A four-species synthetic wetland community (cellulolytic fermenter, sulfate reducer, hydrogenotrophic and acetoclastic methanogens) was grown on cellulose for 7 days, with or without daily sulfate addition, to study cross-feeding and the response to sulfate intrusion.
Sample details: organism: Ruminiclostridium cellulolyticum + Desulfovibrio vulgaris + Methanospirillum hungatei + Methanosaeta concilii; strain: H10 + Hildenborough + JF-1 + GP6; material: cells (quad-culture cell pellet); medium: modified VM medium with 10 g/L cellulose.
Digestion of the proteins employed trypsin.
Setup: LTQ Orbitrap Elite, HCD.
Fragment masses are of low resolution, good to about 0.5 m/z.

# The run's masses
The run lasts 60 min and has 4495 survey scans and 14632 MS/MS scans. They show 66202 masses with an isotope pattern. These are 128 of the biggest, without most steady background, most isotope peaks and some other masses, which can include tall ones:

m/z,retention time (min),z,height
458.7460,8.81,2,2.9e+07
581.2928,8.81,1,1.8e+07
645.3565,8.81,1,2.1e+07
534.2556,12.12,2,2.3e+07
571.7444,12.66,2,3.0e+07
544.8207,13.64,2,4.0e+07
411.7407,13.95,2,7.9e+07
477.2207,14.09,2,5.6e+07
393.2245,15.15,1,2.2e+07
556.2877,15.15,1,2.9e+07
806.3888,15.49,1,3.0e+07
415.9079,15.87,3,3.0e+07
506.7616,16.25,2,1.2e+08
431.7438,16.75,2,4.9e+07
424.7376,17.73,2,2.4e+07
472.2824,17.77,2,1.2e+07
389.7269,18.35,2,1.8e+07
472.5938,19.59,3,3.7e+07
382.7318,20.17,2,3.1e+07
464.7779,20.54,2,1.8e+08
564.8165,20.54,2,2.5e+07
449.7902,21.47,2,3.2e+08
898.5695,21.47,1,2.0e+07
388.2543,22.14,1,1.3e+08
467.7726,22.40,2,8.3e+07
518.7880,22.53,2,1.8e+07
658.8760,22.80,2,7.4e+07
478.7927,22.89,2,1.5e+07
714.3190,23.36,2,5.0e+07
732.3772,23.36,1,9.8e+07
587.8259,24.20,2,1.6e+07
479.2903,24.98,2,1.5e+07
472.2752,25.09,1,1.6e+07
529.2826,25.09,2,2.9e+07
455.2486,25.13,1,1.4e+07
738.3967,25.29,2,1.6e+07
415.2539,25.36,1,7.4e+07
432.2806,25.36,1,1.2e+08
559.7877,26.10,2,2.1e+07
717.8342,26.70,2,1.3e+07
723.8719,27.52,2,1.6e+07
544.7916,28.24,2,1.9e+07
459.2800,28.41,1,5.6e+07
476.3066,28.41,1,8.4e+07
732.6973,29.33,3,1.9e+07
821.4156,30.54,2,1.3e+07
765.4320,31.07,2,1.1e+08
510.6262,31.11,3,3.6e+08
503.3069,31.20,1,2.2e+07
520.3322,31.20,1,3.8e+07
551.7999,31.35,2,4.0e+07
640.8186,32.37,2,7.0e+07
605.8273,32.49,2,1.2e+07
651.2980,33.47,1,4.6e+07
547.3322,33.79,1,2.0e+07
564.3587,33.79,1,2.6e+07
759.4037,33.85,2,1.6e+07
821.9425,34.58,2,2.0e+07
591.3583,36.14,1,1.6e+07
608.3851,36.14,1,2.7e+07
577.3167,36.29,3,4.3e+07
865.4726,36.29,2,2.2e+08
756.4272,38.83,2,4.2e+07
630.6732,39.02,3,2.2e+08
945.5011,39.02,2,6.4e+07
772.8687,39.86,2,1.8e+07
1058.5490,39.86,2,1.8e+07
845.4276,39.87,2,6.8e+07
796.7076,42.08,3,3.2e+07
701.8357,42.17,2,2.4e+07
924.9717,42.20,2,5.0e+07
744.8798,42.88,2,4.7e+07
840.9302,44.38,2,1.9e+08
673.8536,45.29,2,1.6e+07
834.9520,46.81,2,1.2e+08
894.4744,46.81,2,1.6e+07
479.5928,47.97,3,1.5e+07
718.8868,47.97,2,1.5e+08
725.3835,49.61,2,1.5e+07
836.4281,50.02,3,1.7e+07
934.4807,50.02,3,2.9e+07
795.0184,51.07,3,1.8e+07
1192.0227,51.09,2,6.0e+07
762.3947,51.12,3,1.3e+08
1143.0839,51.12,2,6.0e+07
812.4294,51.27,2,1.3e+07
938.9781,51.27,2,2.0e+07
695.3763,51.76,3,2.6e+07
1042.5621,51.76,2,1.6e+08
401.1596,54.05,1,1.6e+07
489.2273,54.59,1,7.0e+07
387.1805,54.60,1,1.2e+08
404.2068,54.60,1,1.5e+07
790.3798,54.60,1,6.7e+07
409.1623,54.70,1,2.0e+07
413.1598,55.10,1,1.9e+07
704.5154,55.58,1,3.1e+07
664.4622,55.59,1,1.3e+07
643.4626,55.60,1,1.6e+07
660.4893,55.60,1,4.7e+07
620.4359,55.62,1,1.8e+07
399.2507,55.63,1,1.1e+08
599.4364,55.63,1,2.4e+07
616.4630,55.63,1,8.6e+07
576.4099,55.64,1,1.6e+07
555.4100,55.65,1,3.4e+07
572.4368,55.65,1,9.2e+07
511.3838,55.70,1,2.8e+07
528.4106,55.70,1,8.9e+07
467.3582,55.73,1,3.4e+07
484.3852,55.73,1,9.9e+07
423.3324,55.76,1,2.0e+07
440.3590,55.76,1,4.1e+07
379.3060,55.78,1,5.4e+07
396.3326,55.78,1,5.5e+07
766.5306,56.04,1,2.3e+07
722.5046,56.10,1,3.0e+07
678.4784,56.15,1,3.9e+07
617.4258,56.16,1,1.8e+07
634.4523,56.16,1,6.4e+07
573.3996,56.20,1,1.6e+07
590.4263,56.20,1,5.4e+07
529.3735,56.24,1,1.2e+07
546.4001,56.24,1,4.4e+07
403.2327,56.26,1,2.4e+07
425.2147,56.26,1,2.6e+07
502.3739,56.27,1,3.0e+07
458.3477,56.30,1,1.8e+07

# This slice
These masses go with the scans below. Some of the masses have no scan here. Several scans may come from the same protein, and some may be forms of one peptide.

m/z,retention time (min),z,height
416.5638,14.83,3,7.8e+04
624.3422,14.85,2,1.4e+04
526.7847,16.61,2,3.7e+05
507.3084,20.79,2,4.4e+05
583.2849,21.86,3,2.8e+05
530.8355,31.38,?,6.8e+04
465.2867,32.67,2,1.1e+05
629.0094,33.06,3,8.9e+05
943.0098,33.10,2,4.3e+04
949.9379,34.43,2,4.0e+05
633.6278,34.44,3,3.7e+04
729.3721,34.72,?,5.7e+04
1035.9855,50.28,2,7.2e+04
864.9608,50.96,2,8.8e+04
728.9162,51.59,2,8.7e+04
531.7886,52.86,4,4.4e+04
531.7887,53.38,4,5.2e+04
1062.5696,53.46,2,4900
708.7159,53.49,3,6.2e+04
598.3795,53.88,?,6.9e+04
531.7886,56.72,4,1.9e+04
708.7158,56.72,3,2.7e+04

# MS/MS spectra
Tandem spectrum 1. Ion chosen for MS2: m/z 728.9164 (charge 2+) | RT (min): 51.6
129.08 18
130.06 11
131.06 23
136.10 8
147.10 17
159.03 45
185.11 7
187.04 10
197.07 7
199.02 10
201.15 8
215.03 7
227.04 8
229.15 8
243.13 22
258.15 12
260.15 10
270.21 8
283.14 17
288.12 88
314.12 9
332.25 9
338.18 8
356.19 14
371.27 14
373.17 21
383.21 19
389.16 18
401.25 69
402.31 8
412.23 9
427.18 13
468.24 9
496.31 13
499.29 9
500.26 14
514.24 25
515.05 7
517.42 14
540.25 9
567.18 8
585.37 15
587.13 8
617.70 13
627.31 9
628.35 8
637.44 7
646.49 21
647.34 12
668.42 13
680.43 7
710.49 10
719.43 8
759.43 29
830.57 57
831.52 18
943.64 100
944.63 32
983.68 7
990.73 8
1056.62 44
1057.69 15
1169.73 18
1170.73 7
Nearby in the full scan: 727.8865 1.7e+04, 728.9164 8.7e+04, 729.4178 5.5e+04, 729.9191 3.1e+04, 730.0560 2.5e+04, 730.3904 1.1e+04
Interpretation: SAELILALEQLEK (probable, 95%)
From: Transcription termination/antitermination protein NusA (nusA, B8I6E4)
What each peak is:
- 147.10: y1
- 389.16: y3
- 517.42: y4
- 646.49: y5
- 759.43: y6
- 830.57: y7
- 943.64: y8
- 1056.62: y9
- 1169.73: y10
- 585.37: y10++
- 159.03: b2
- 288.12: b3
- 401.25: b4
- 514.24: b5
- 627.31: b6
- 129.08: y1-H2O
- 258.15: y2-H2O
- 499.29: y4-H2O
- 500.26: y4-NH3
- 270.21: b3-H2O
- 383.21: b4-H2O
- 496.31: b5-H2O
- 680.43: b7-H2O
- 131.06: a2
- 260.15: a3
- 373.17: a4
- 371.27: y3-H2O or y6-H2O++
- 402.31: b4 iso1
- 515.05: b5 iso1
- 647.34: y5 iso1
- 831.52: y7 iso1
- 944.63: y8 iso1
- 1057.69: y9 iso1
- 1170.73: y10 iso1

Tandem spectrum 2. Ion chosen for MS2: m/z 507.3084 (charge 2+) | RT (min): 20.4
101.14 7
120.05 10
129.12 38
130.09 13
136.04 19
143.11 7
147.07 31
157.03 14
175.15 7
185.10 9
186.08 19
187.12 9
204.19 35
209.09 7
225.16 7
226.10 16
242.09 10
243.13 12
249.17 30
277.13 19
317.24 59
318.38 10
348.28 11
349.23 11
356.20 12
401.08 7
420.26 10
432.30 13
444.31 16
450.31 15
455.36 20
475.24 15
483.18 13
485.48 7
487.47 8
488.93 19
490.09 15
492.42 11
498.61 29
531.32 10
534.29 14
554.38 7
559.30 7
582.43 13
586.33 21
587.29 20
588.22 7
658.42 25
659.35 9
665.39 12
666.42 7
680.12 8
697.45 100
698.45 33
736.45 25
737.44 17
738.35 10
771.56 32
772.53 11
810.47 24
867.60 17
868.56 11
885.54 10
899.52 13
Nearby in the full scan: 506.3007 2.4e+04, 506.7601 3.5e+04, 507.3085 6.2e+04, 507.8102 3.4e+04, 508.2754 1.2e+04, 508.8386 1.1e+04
Interpretation: RNVIVDLGK (confident, 98%)
From: Transcription termination/antitermination protein NusA (nusA, B8I6E4)
What each peak is:
- 147.07: y1
- 204.19: y2
- 317.24: y3
- 432.30: y4
- 531.32: y5
- 483.18: b4
- 582.43: b5
- 697.45: b6
- 810.47: b7
- 867.60: b8
- 186.08: y2-H2O
- 129.12: a1
- 243.13: a2
- 455.36: a4
- 554.38: a5
- 498.61: precursor-H2O++
- 698.45: b6 iso1
- 868.56: b8 iso1

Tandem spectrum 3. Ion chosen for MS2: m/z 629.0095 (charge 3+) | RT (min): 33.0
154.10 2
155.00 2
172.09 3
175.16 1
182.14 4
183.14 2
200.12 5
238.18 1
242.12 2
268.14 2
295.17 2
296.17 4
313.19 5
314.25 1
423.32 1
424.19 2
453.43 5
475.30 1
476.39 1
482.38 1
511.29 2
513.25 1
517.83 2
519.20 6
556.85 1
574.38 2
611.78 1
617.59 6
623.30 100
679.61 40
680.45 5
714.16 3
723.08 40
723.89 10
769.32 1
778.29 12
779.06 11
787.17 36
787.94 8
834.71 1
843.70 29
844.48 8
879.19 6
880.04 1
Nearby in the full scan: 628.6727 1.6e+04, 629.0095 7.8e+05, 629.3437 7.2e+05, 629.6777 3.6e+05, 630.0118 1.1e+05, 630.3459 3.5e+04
Interpretation: QAIQSPLLETSIEGSRR (confident, 99%)
From: Cell division protein FtsZ (ftsZ, B8I3X7)
What each peak is:
- 517.83: y9++
- 574.38: y10++
- 679.61: y12++
- 723.08: y13++
- 787.17: y14++
- 843.70: y15++
- 879.19: y16++
- 200.12: b2
- 182.14: b2-H2O
- 296.17: b3-NH3
- 424.19: b4-NH3
- 172.09: a2
- 778.29: b15++ or y14-H2O++
- 623.30: precursor-H2O+++

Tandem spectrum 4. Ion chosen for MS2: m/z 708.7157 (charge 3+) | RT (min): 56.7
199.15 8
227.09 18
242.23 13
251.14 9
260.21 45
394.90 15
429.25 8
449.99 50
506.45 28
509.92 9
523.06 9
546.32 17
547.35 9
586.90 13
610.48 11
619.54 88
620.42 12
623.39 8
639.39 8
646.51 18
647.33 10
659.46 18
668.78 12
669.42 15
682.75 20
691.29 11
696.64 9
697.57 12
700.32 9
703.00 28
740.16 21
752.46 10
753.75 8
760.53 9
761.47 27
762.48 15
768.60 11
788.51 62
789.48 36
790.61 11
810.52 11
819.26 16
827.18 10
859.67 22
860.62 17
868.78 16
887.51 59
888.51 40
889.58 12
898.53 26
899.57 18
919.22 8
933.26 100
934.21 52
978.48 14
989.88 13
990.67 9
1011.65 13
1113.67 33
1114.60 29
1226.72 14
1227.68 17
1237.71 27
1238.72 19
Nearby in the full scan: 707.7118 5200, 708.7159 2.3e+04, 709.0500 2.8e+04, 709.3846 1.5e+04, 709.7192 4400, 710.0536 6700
Interpretation: RLFELEVPEIHDGTVEIK (confident, 99%)
From: Transcription termination/antitermination protein NusA (nusA, B8I6E4)
What each peak is:
- 260.21: y2
- 646.51: y6
- 761.47: y7
- 898.53: y8
- 449.99: y8++
- 1011.65: y9
- 506.45: y9++
- 1237.71: y11
- 619.54: y11++
- 668.78: y12++
- 546.32: b4
- 659.46: b5
- 788.51: b6
- 394.90: b6++
- 887.51: b7
- 1113.67: b9
- 1226.72: b10
- 682.75: b11++
- 740.16: b12++
- 768.60: b13++
- 819.26: b14++
- 868.78: b15++
- 933.26: b16++
- 989.88: b17++
- 919.22: y16-H2O++
- 760.53: a6
- 242.23: a2 or y2-H2O
- 703.00: precursor-H2O+++
- 762.48: y7 iso1
- 789.48: b6 iso1
- 888.51: b7 iso1
- 899.57: y8 iso1
- 1238.72: y11 iso1

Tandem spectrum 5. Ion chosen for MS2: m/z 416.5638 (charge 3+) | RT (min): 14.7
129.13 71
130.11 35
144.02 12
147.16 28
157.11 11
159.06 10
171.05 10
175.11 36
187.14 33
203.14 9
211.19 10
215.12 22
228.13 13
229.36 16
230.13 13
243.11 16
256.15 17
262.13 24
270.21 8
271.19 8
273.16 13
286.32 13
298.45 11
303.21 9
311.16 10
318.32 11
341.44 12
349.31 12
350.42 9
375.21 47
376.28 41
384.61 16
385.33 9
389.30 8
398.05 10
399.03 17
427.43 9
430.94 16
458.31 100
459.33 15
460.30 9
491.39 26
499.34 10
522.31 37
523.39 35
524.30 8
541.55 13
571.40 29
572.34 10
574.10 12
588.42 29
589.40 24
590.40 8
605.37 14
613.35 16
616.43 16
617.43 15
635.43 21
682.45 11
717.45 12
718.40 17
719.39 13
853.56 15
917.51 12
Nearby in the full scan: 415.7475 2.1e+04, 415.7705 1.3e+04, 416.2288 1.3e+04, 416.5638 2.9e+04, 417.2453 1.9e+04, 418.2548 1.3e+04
Interpretation: TTKGPQIM(+15.99)LSR (confident, 99%)
From: Transcription termination/antitermination protein NusA (nusA, B8I6E4)
What each peak is:
- 175.11: y1
- 262.13: y2
- 375.21: y3
- 522.31: y4
- 635.43: y5
- 318.32: y5++
- 430.94: y7++
- 917.51: y8
- 574.10: y10++
- 203.14: b2
- 243.11: b5++
- 613.35: b6
- 303.21: a3

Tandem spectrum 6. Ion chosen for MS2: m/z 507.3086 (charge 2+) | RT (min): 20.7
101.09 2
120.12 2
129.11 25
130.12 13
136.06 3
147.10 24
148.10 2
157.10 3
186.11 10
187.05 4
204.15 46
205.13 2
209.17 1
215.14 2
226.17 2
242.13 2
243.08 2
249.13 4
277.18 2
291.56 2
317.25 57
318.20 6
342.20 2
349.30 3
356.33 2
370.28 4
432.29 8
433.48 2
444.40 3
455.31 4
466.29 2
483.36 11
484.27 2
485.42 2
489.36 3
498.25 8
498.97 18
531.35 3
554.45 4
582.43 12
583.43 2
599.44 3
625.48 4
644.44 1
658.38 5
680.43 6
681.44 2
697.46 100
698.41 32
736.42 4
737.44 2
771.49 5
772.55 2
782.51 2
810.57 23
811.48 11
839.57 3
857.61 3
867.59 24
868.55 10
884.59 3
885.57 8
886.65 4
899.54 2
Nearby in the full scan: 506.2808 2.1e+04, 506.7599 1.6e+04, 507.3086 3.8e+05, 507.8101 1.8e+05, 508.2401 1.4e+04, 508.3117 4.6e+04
The same precursor as scan 2 and at about the same time. Shared peaks include scan 2's b6, b7, b8, y1, y2, y3, y4 and y5.
Interpretation: RNVIVDLGK (confident, 99%)
From: Transcription termination/antitermination protein NusA (nusA, B8I6E4)
What each peak is:
- 147.10: y1
- 204.15: y2
- 317.25: y3
- 432.29: y4
- 531.35: y5
- 857.61: y8
- 370.28: b3
- 483.36: b4
- 582.43: b5
- 697.46: b6
- 810.57: b7
- 867.59: b8
- 186.11: y2-H2O
- 680.43: b6-NH3
- 455.31: a4
- 554.45: a5
- 129.11: y1-H2O or a1
- 433.48: y4 iso1
- 484.27: b4 iso1
- 583.43: b5 iso1
- 681.44: b6-NH3 iso1
- 698.41: b6 iso1
- 811.48: b7 iso1
- 868.55: b8 iso1

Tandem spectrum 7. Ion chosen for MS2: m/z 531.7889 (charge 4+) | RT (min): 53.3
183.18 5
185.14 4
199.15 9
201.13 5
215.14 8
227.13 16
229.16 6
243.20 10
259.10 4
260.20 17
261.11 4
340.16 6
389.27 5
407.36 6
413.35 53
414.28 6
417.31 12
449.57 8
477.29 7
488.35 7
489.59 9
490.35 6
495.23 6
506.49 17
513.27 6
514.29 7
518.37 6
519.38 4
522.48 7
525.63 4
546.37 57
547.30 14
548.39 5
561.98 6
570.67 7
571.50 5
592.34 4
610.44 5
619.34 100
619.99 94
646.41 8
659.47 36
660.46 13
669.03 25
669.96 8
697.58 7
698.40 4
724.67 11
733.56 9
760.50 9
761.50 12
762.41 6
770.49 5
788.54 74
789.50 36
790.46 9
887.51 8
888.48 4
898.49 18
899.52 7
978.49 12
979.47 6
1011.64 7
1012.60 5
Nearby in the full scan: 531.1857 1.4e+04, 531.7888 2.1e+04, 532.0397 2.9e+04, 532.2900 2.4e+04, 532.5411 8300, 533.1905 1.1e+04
The same neutral mass as scan 4, in a different charge state, but 3 min earlier. Shared peaks include that scan's y2, y6, y7, y8, y9, y9++, y11++ and y12++.
Interpretation: RLFELEVPEIHDGTVEIK (confident, 99%)
From: Transcription termination/antitermination protein NusA (nusA, B8I6E4)
What each peak is:
- 260.20: y2
- 389.27: y3
- 488.35: y4
- 646.41: y6
- 761.50: y7
- 898.49: y8
- 1011.64: y9
- 506.49: y9++
- 619.34: y11++
- 413.35: y11+++
- 669.03: y12++
- 733.56: y13++
- 489.59: y13+++
- 417.31: b3
- 546.37: b4
- 659.47: b5
- 788.54: b6
- 887.51: b7
- 243.20: y2-NH3
- 724.67: y13-H2O++
- 770.49: b6-H2O
- 518.37: a4
- 760.50: a6
- 547.30: b4 iso1
- 660.46: b5 iso1
- 762.41: y7 iso1
- 789.50: b6 iso1
- 888.48: b7 iso1
- 899.52: y8 iso1
- 1012.60: y9 iso1

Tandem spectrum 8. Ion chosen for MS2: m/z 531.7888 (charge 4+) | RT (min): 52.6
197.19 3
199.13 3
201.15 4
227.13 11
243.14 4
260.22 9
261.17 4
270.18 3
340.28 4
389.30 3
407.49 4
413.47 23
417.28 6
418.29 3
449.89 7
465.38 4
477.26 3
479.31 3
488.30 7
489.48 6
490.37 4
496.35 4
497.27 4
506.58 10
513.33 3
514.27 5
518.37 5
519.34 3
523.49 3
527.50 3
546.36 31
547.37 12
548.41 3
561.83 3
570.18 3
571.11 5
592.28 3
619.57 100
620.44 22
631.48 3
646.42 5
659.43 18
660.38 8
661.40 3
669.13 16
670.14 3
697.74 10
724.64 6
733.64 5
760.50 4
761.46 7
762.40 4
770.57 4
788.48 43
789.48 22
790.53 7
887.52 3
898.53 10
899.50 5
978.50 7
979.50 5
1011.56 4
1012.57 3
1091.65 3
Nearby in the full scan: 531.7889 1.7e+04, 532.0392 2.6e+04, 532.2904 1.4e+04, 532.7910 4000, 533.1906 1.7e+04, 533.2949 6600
Same precursor as scan 7. Recurring here: that scan's y6, y7, y8, y9, y9++, y11++, y11+++ and y12++.
Interpretation: RLFELEVPEIHDGTVEIK (confident, 99%)
From: Transcription termination/antitermination protein NusA (nusA, B8I6E4)
What each peak is:
- 260.22: y2
- 488.30: y4
- 646.42: y6
- 761.46: y7
- 898.53: y8
- 1011.56: y9
- 506.58: y9++
- 619.57: y11++
- 413.47: y11+++
- 669.13: y12++
- 270.18: b2
- 417.28: b3
- 546.36: b4
- 659.43: b5
- 788.48: b6
- 887.52: b7
- 547.37: b4 iso1
- 660.38: b5 iso1
- 762.40: y7 iso1
- 789.48: b6 iso1
- 899.50: y8 iso1
- 1012.57: y9 iso1

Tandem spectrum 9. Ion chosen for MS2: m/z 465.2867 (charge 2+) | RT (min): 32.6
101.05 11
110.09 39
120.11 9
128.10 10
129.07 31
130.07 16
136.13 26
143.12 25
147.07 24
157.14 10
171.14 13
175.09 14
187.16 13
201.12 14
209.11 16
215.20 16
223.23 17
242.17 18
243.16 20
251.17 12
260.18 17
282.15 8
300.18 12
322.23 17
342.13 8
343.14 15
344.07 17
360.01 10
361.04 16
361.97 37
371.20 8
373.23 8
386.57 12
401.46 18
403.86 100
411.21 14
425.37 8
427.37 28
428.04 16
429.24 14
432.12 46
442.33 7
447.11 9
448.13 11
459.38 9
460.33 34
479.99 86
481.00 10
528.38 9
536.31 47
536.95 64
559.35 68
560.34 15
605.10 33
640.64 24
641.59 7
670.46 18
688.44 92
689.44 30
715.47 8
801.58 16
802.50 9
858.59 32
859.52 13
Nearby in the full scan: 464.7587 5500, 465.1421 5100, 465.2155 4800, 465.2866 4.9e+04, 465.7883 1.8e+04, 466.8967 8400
Interpretation: AGLEVSLIK (confident, 99%)
From: Small ribosomal subunit protein uS11 (rpsK, B8I806)
What each peak is:
- 147.07: y1
- 260.18: y2
- 373.23: y3
- 460.33: y4
- 559.35: y5
- 688.44: y6
- 801.58: y7
- 401.46: y7++
- 858.59: y8
- 129.07: b2
- 242.17: b3
- 371.20: b4
- 243.16: y2-NH3
- 442.33: y4-H2O
- 101.05: a2
- 670.46: b7 or y6-H2O
- 560.34: y5 iso1
- 689.44: y6 iso1
- 802.50: y7 iso1
- 859.52: y8 iso1

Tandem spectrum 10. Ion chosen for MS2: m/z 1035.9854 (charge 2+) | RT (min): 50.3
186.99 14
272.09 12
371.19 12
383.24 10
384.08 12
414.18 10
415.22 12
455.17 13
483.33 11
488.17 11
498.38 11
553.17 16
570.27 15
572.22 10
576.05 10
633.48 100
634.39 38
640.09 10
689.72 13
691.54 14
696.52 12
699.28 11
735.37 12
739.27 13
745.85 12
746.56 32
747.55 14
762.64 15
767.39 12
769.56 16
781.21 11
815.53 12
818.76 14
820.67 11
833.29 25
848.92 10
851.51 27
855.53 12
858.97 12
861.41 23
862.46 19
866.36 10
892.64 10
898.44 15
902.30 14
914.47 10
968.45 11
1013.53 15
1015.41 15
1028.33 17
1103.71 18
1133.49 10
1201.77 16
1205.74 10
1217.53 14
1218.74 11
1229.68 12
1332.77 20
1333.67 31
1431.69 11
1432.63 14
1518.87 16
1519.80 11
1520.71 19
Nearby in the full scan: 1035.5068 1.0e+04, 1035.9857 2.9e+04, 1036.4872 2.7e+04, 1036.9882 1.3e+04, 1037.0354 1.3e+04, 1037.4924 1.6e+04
Interpretation: SSSGSM(+15.99)SVDNELDIPTFLR (confident, 99%)
From: Cell division protein FtsZ (ftsZ, B8I3X7)
What each peak is:
- 633.48: y5
- 746.56: y6
- 1103.71: y9
- 1332.77: y11
- 1431.69: y12
- 1518.87: y13
- 553.17: b6
- 739.27: b8
- 968.45: b10
- 634.39: y5 iso1
- 747.55: y6 iso1
- 1519.80: y13 iso1

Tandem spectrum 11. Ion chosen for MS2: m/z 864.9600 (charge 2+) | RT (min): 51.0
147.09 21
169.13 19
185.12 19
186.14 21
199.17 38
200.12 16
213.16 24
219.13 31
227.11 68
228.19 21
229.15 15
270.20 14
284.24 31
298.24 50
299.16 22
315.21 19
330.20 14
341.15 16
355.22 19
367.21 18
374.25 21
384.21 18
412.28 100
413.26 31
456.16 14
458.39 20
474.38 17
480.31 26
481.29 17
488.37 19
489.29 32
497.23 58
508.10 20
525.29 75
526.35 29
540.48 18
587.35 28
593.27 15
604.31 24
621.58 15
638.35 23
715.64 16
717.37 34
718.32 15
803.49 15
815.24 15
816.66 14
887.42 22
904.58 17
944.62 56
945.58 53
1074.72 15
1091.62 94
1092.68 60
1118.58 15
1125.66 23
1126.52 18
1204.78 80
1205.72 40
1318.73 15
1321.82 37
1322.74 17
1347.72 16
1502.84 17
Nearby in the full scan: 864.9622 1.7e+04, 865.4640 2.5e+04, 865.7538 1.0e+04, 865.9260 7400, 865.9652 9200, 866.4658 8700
Interpretation: PEANIIFGAVIDDNLK (confident, 99%)
From: Cell division protein FtsZ (ftsZ, B8I3X7)
What each peak is:
- 147.09: y1
- 374.25: y3
- 489.29: y4
- 604.31: y5
- 717.37: y6
- 887.42: y8
- 944.62: y9
- 1091.62: y10
- 1204.78: y11
- 1502.84: y14
- 227.11: b2
- 298.24: b3
- 412.28: b4
- 525.29: b5
- 638.35: b6
- 1125.66: b11
- 587.35: y5-NH3
- 199.17: a2
- 270.20: a3
- 384.21: a4
- 816.66: y15++ or y7
- 413.26: b4 iso1
- 526.35: b5 iso1
- 718.32: y6 iso1
- 1092.68: y10 iso1
- 1126.52: b11 iso1
- 1205.72: y11 iso1

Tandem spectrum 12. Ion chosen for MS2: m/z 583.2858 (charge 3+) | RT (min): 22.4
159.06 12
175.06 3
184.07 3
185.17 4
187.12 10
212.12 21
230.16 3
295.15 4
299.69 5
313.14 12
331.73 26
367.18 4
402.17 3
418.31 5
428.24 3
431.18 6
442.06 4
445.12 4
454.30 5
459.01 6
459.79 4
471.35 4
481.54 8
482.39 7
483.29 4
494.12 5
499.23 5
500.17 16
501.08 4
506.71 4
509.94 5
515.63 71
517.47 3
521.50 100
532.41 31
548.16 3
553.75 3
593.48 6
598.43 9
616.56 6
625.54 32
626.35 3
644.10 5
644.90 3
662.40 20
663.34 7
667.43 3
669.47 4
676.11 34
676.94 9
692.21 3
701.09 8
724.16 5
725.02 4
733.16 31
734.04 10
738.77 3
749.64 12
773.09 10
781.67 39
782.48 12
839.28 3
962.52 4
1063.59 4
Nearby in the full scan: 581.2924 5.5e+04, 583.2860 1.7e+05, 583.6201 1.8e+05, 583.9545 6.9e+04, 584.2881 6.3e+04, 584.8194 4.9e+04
Interpretation: no peptide assigned

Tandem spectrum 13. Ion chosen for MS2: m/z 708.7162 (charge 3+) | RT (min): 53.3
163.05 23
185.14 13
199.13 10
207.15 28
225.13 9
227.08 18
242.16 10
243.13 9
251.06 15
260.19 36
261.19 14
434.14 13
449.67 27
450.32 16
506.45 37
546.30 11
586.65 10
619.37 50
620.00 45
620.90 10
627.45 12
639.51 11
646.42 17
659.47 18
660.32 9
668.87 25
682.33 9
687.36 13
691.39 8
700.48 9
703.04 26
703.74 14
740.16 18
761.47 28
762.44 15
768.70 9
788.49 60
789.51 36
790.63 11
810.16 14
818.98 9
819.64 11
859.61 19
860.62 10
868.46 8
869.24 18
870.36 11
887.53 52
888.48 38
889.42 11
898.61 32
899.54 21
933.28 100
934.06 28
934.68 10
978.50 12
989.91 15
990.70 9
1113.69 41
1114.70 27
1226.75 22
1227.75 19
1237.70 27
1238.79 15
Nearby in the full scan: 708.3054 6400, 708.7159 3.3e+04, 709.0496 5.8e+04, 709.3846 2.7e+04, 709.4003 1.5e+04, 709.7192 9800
The same neutral mass as scan 7, at another charge and at about the same time. The peaks in common include scan 7's b6, b7, y2, y6, y7, y8, y9++ and y12++.
Interpretation: RLFELEVPEIHDGTVEIK (confident, 99%)
From: Transcription termination/antitermination protein NusA (nusA, B8I6E4)
What each peak is:
- 260.19: y2
- 646.42: y6
- 761.47: y7
- 898.61: y8
- 506.45: y9++
- 1237.70: y11
- 668.87: y12++
- 546.30: b4
- 659.47: b5
- 788.49: b6
- 887.53: b7
- 1113.69: b9
- 1226.75: b10
- 682.33: b11++
- 740.16: b12++
- 768.70: b13++
- 818.98: b14++
- 868.46: b15++
- 933.28: b16++
- 989.91: b17++
- 810.16: b14-H2O++
- 242.16: a2 or y2-H2O
- 619.37: y11++ or y16+++
- 859.61: b15-H2O++ or a7
- 703.04: precursor-H2O+++
- 660.32: b5 iso1
- 762.44: y7 iso1
- 789.51: b6 iso1
- 899.54: y8 iso1
- 1114.70: b9 iso1
- 1227.75: b10 iso1
- 1238.79: y11 iso1

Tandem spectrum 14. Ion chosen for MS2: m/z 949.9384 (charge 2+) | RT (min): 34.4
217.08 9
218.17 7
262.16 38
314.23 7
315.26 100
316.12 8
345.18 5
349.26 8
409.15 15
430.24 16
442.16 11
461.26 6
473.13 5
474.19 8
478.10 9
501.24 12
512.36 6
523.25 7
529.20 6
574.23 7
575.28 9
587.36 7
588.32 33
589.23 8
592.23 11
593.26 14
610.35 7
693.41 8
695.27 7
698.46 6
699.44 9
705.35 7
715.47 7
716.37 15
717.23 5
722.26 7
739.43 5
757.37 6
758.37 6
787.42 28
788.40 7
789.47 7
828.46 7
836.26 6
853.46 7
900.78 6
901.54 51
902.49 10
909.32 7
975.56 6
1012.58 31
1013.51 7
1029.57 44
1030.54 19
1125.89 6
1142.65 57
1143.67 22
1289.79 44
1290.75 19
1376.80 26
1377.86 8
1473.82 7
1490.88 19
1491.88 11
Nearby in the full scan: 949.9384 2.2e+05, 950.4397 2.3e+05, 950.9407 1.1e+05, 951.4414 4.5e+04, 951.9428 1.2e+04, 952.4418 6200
Interpretation: FNM(+15.99)NSFLQNAQSADPAK (confident, 99%)
From: peptidylprolyl isomerase (Ccel_3089, B8I055)
What each peak is:
- 218.17: y2
- 315.26: y3
- 430.24: y4
- 501.24: y5
- 588.32: y6
- 716.37: y7
- 787.42: y8
- 901.54: y9
- 1029.57: y10
- 1142.65: y11
- 1289.79: y12
- 1376.80: y13
- 1490.88: y14
- 262.16: b2
- 409.15: b3
- 523.25: b4
- 610.35: b5
- 757.37: b6
- 698.46: y7-H2O
- 699.44: y7-NH3
- 1473.82: y14-NH3
- 592.23: b5-H2O
- 593.26: b5-NH3
- 739.43: b6-H2O
- 853.46: b7-NH3
- 589.23: y6 iso1
- 717.23: y7 iso1
- 788.40: y8 iso1
- 902.49: y9 iso1
- 1030.54: y10 iso1
- 1143.67: y11 iso1
- 1290.75: y12 iso1
- 1377.86: y13 iso1
- 1491.88: y14 iso1

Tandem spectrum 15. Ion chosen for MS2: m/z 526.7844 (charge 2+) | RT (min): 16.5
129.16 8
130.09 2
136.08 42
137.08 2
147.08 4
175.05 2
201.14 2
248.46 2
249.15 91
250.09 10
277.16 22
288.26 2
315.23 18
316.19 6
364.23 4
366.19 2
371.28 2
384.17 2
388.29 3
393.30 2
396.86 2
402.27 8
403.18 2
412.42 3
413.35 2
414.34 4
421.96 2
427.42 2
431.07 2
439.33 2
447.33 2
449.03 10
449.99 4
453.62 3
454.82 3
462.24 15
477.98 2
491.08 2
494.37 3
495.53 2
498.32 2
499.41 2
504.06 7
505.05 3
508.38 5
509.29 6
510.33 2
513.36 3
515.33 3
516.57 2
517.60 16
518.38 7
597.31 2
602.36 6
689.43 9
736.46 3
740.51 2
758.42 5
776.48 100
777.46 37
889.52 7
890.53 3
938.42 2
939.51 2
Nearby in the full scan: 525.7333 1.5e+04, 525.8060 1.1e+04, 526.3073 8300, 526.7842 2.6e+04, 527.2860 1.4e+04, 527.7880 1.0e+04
Interpretation: YISSSLSPAK (confident, 99%)
From: Transcription termination/antitermination protein NusA (nusA, B8I6E4)
What each peak is:
- 147.08: y1
- 315.23: y3
- 402.27: y4
- 515.33: y5
- 602.36: y6
- 689.43: y7
- 776.48: y8
- 889.52: y9
- 277.16: b2
- 364.23: b3
- 129.16: y1-H2O
- 201.14: y2-NH3
- 384.17: y4-H2O
- 498.32: y5-NH3
- 758.42: y8-H2O
- 249.15: a2
- 517.60: precursor-H2O++
- 403.18: y4 iso1
- 777.46: y8 iso1
- 890.53: y9 iso1

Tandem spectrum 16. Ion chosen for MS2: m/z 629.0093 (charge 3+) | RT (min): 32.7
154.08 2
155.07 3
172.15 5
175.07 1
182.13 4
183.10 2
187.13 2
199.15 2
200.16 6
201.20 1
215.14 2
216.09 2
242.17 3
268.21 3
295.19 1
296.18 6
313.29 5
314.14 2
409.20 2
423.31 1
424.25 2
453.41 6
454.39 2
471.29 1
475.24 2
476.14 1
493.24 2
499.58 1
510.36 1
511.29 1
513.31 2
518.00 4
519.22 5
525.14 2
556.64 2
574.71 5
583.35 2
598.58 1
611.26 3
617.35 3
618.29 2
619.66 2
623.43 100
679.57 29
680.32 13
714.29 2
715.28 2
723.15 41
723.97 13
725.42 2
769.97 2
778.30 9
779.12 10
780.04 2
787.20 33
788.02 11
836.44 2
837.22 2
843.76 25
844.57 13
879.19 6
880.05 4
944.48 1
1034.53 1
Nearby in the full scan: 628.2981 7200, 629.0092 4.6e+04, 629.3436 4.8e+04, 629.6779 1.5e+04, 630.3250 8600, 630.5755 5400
The same precursor as scan 3 and at about the same time. The peaks in common include scan 3's b2, y9++, y12++, y13++, y14++, y15++ and y16++.
Interpretation: QAIQSPLLETSIEGSRR (confident, 99%)
From: Cell division protein FtsZ (ftsZ, B8I3X7)
What each peak is:
- 518.00: y9++
- 679.57: y12++
- 723.15: y13++
- 787.20: y14++
- 843.76: y15++
- 879.19: y16++
- 200.16: b2
- 182.13: b2-H2O
- 296.18: b3-NH3
- 172.15: a2
- 778.30: b15++ or y14-H2O++
- 623.43: precursor-H2O+++

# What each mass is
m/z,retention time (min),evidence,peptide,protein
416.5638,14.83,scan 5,TTKGPQIM(+15.99)LSR,nusA
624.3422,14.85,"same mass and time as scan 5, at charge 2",TTKGPQIM(+15.99)LSR,nusA
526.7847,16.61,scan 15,YISSSLSPAK,nusA
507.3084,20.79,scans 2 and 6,RNVIVDLGK,nusA
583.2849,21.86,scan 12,not assigned,-
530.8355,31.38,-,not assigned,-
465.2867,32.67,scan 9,AGLEVSLIK,rpsK
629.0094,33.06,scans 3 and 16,QAIQSPLLETSIEGSRR,ftsZ
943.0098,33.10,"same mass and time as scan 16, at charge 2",QAIQSPLLETSIEGSRR,ftsZ
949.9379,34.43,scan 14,FNM(+15.99)NSFLQNAQSADPAK,peptidylprolyl isomerase (B8I055)
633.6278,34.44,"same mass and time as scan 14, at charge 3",FNM(+15.99)NSFLQNAQSADPAK,peptidylprolyl isomerase (B8I055)
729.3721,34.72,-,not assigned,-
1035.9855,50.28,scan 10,SSSGSM(+15.99)SVDNELDIPTFLR,ftsZ
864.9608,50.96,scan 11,PEANIIFGAVIDDNLK,ftsZ
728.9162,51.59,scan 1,SAELILALEQLEK,nusA
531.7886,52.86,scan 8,RLFELEVPEIHDGTVEIK,nusA
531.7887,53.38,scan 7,RLFELEVPEIHDGTVEIK,nusA
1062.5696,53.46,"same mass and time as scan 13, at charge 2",RLFELEVPEIHDGTVEIK,nusA
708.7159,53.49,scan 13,RLFELEVPEIHDGTVEIK,nusA
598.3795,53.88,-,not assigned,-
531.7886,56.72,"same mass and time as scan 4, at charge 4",RLFELEVPEIHDGTVEIK,nusA
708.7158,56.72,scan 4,RLFELEVPEIHDGTVEIK,nusA

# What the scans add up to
- Scans 1, 2, 4, 5, 6, 7, 8, 13 and 15: 5 peptides of Transcription termination/antitermination protein NusA (nusA, B8I6E4). These scans cover residues 2-14, 148-156, 188-198, 206-223 and 282-291 of its 382 residues.
- Scans 3, 10, 11 and 16: 3 peptides of Cell division protein FtsZ (ftsZ, B8I3X7). These scans cover residues 243-259, 288-303 and 357-375 of its 380 residues.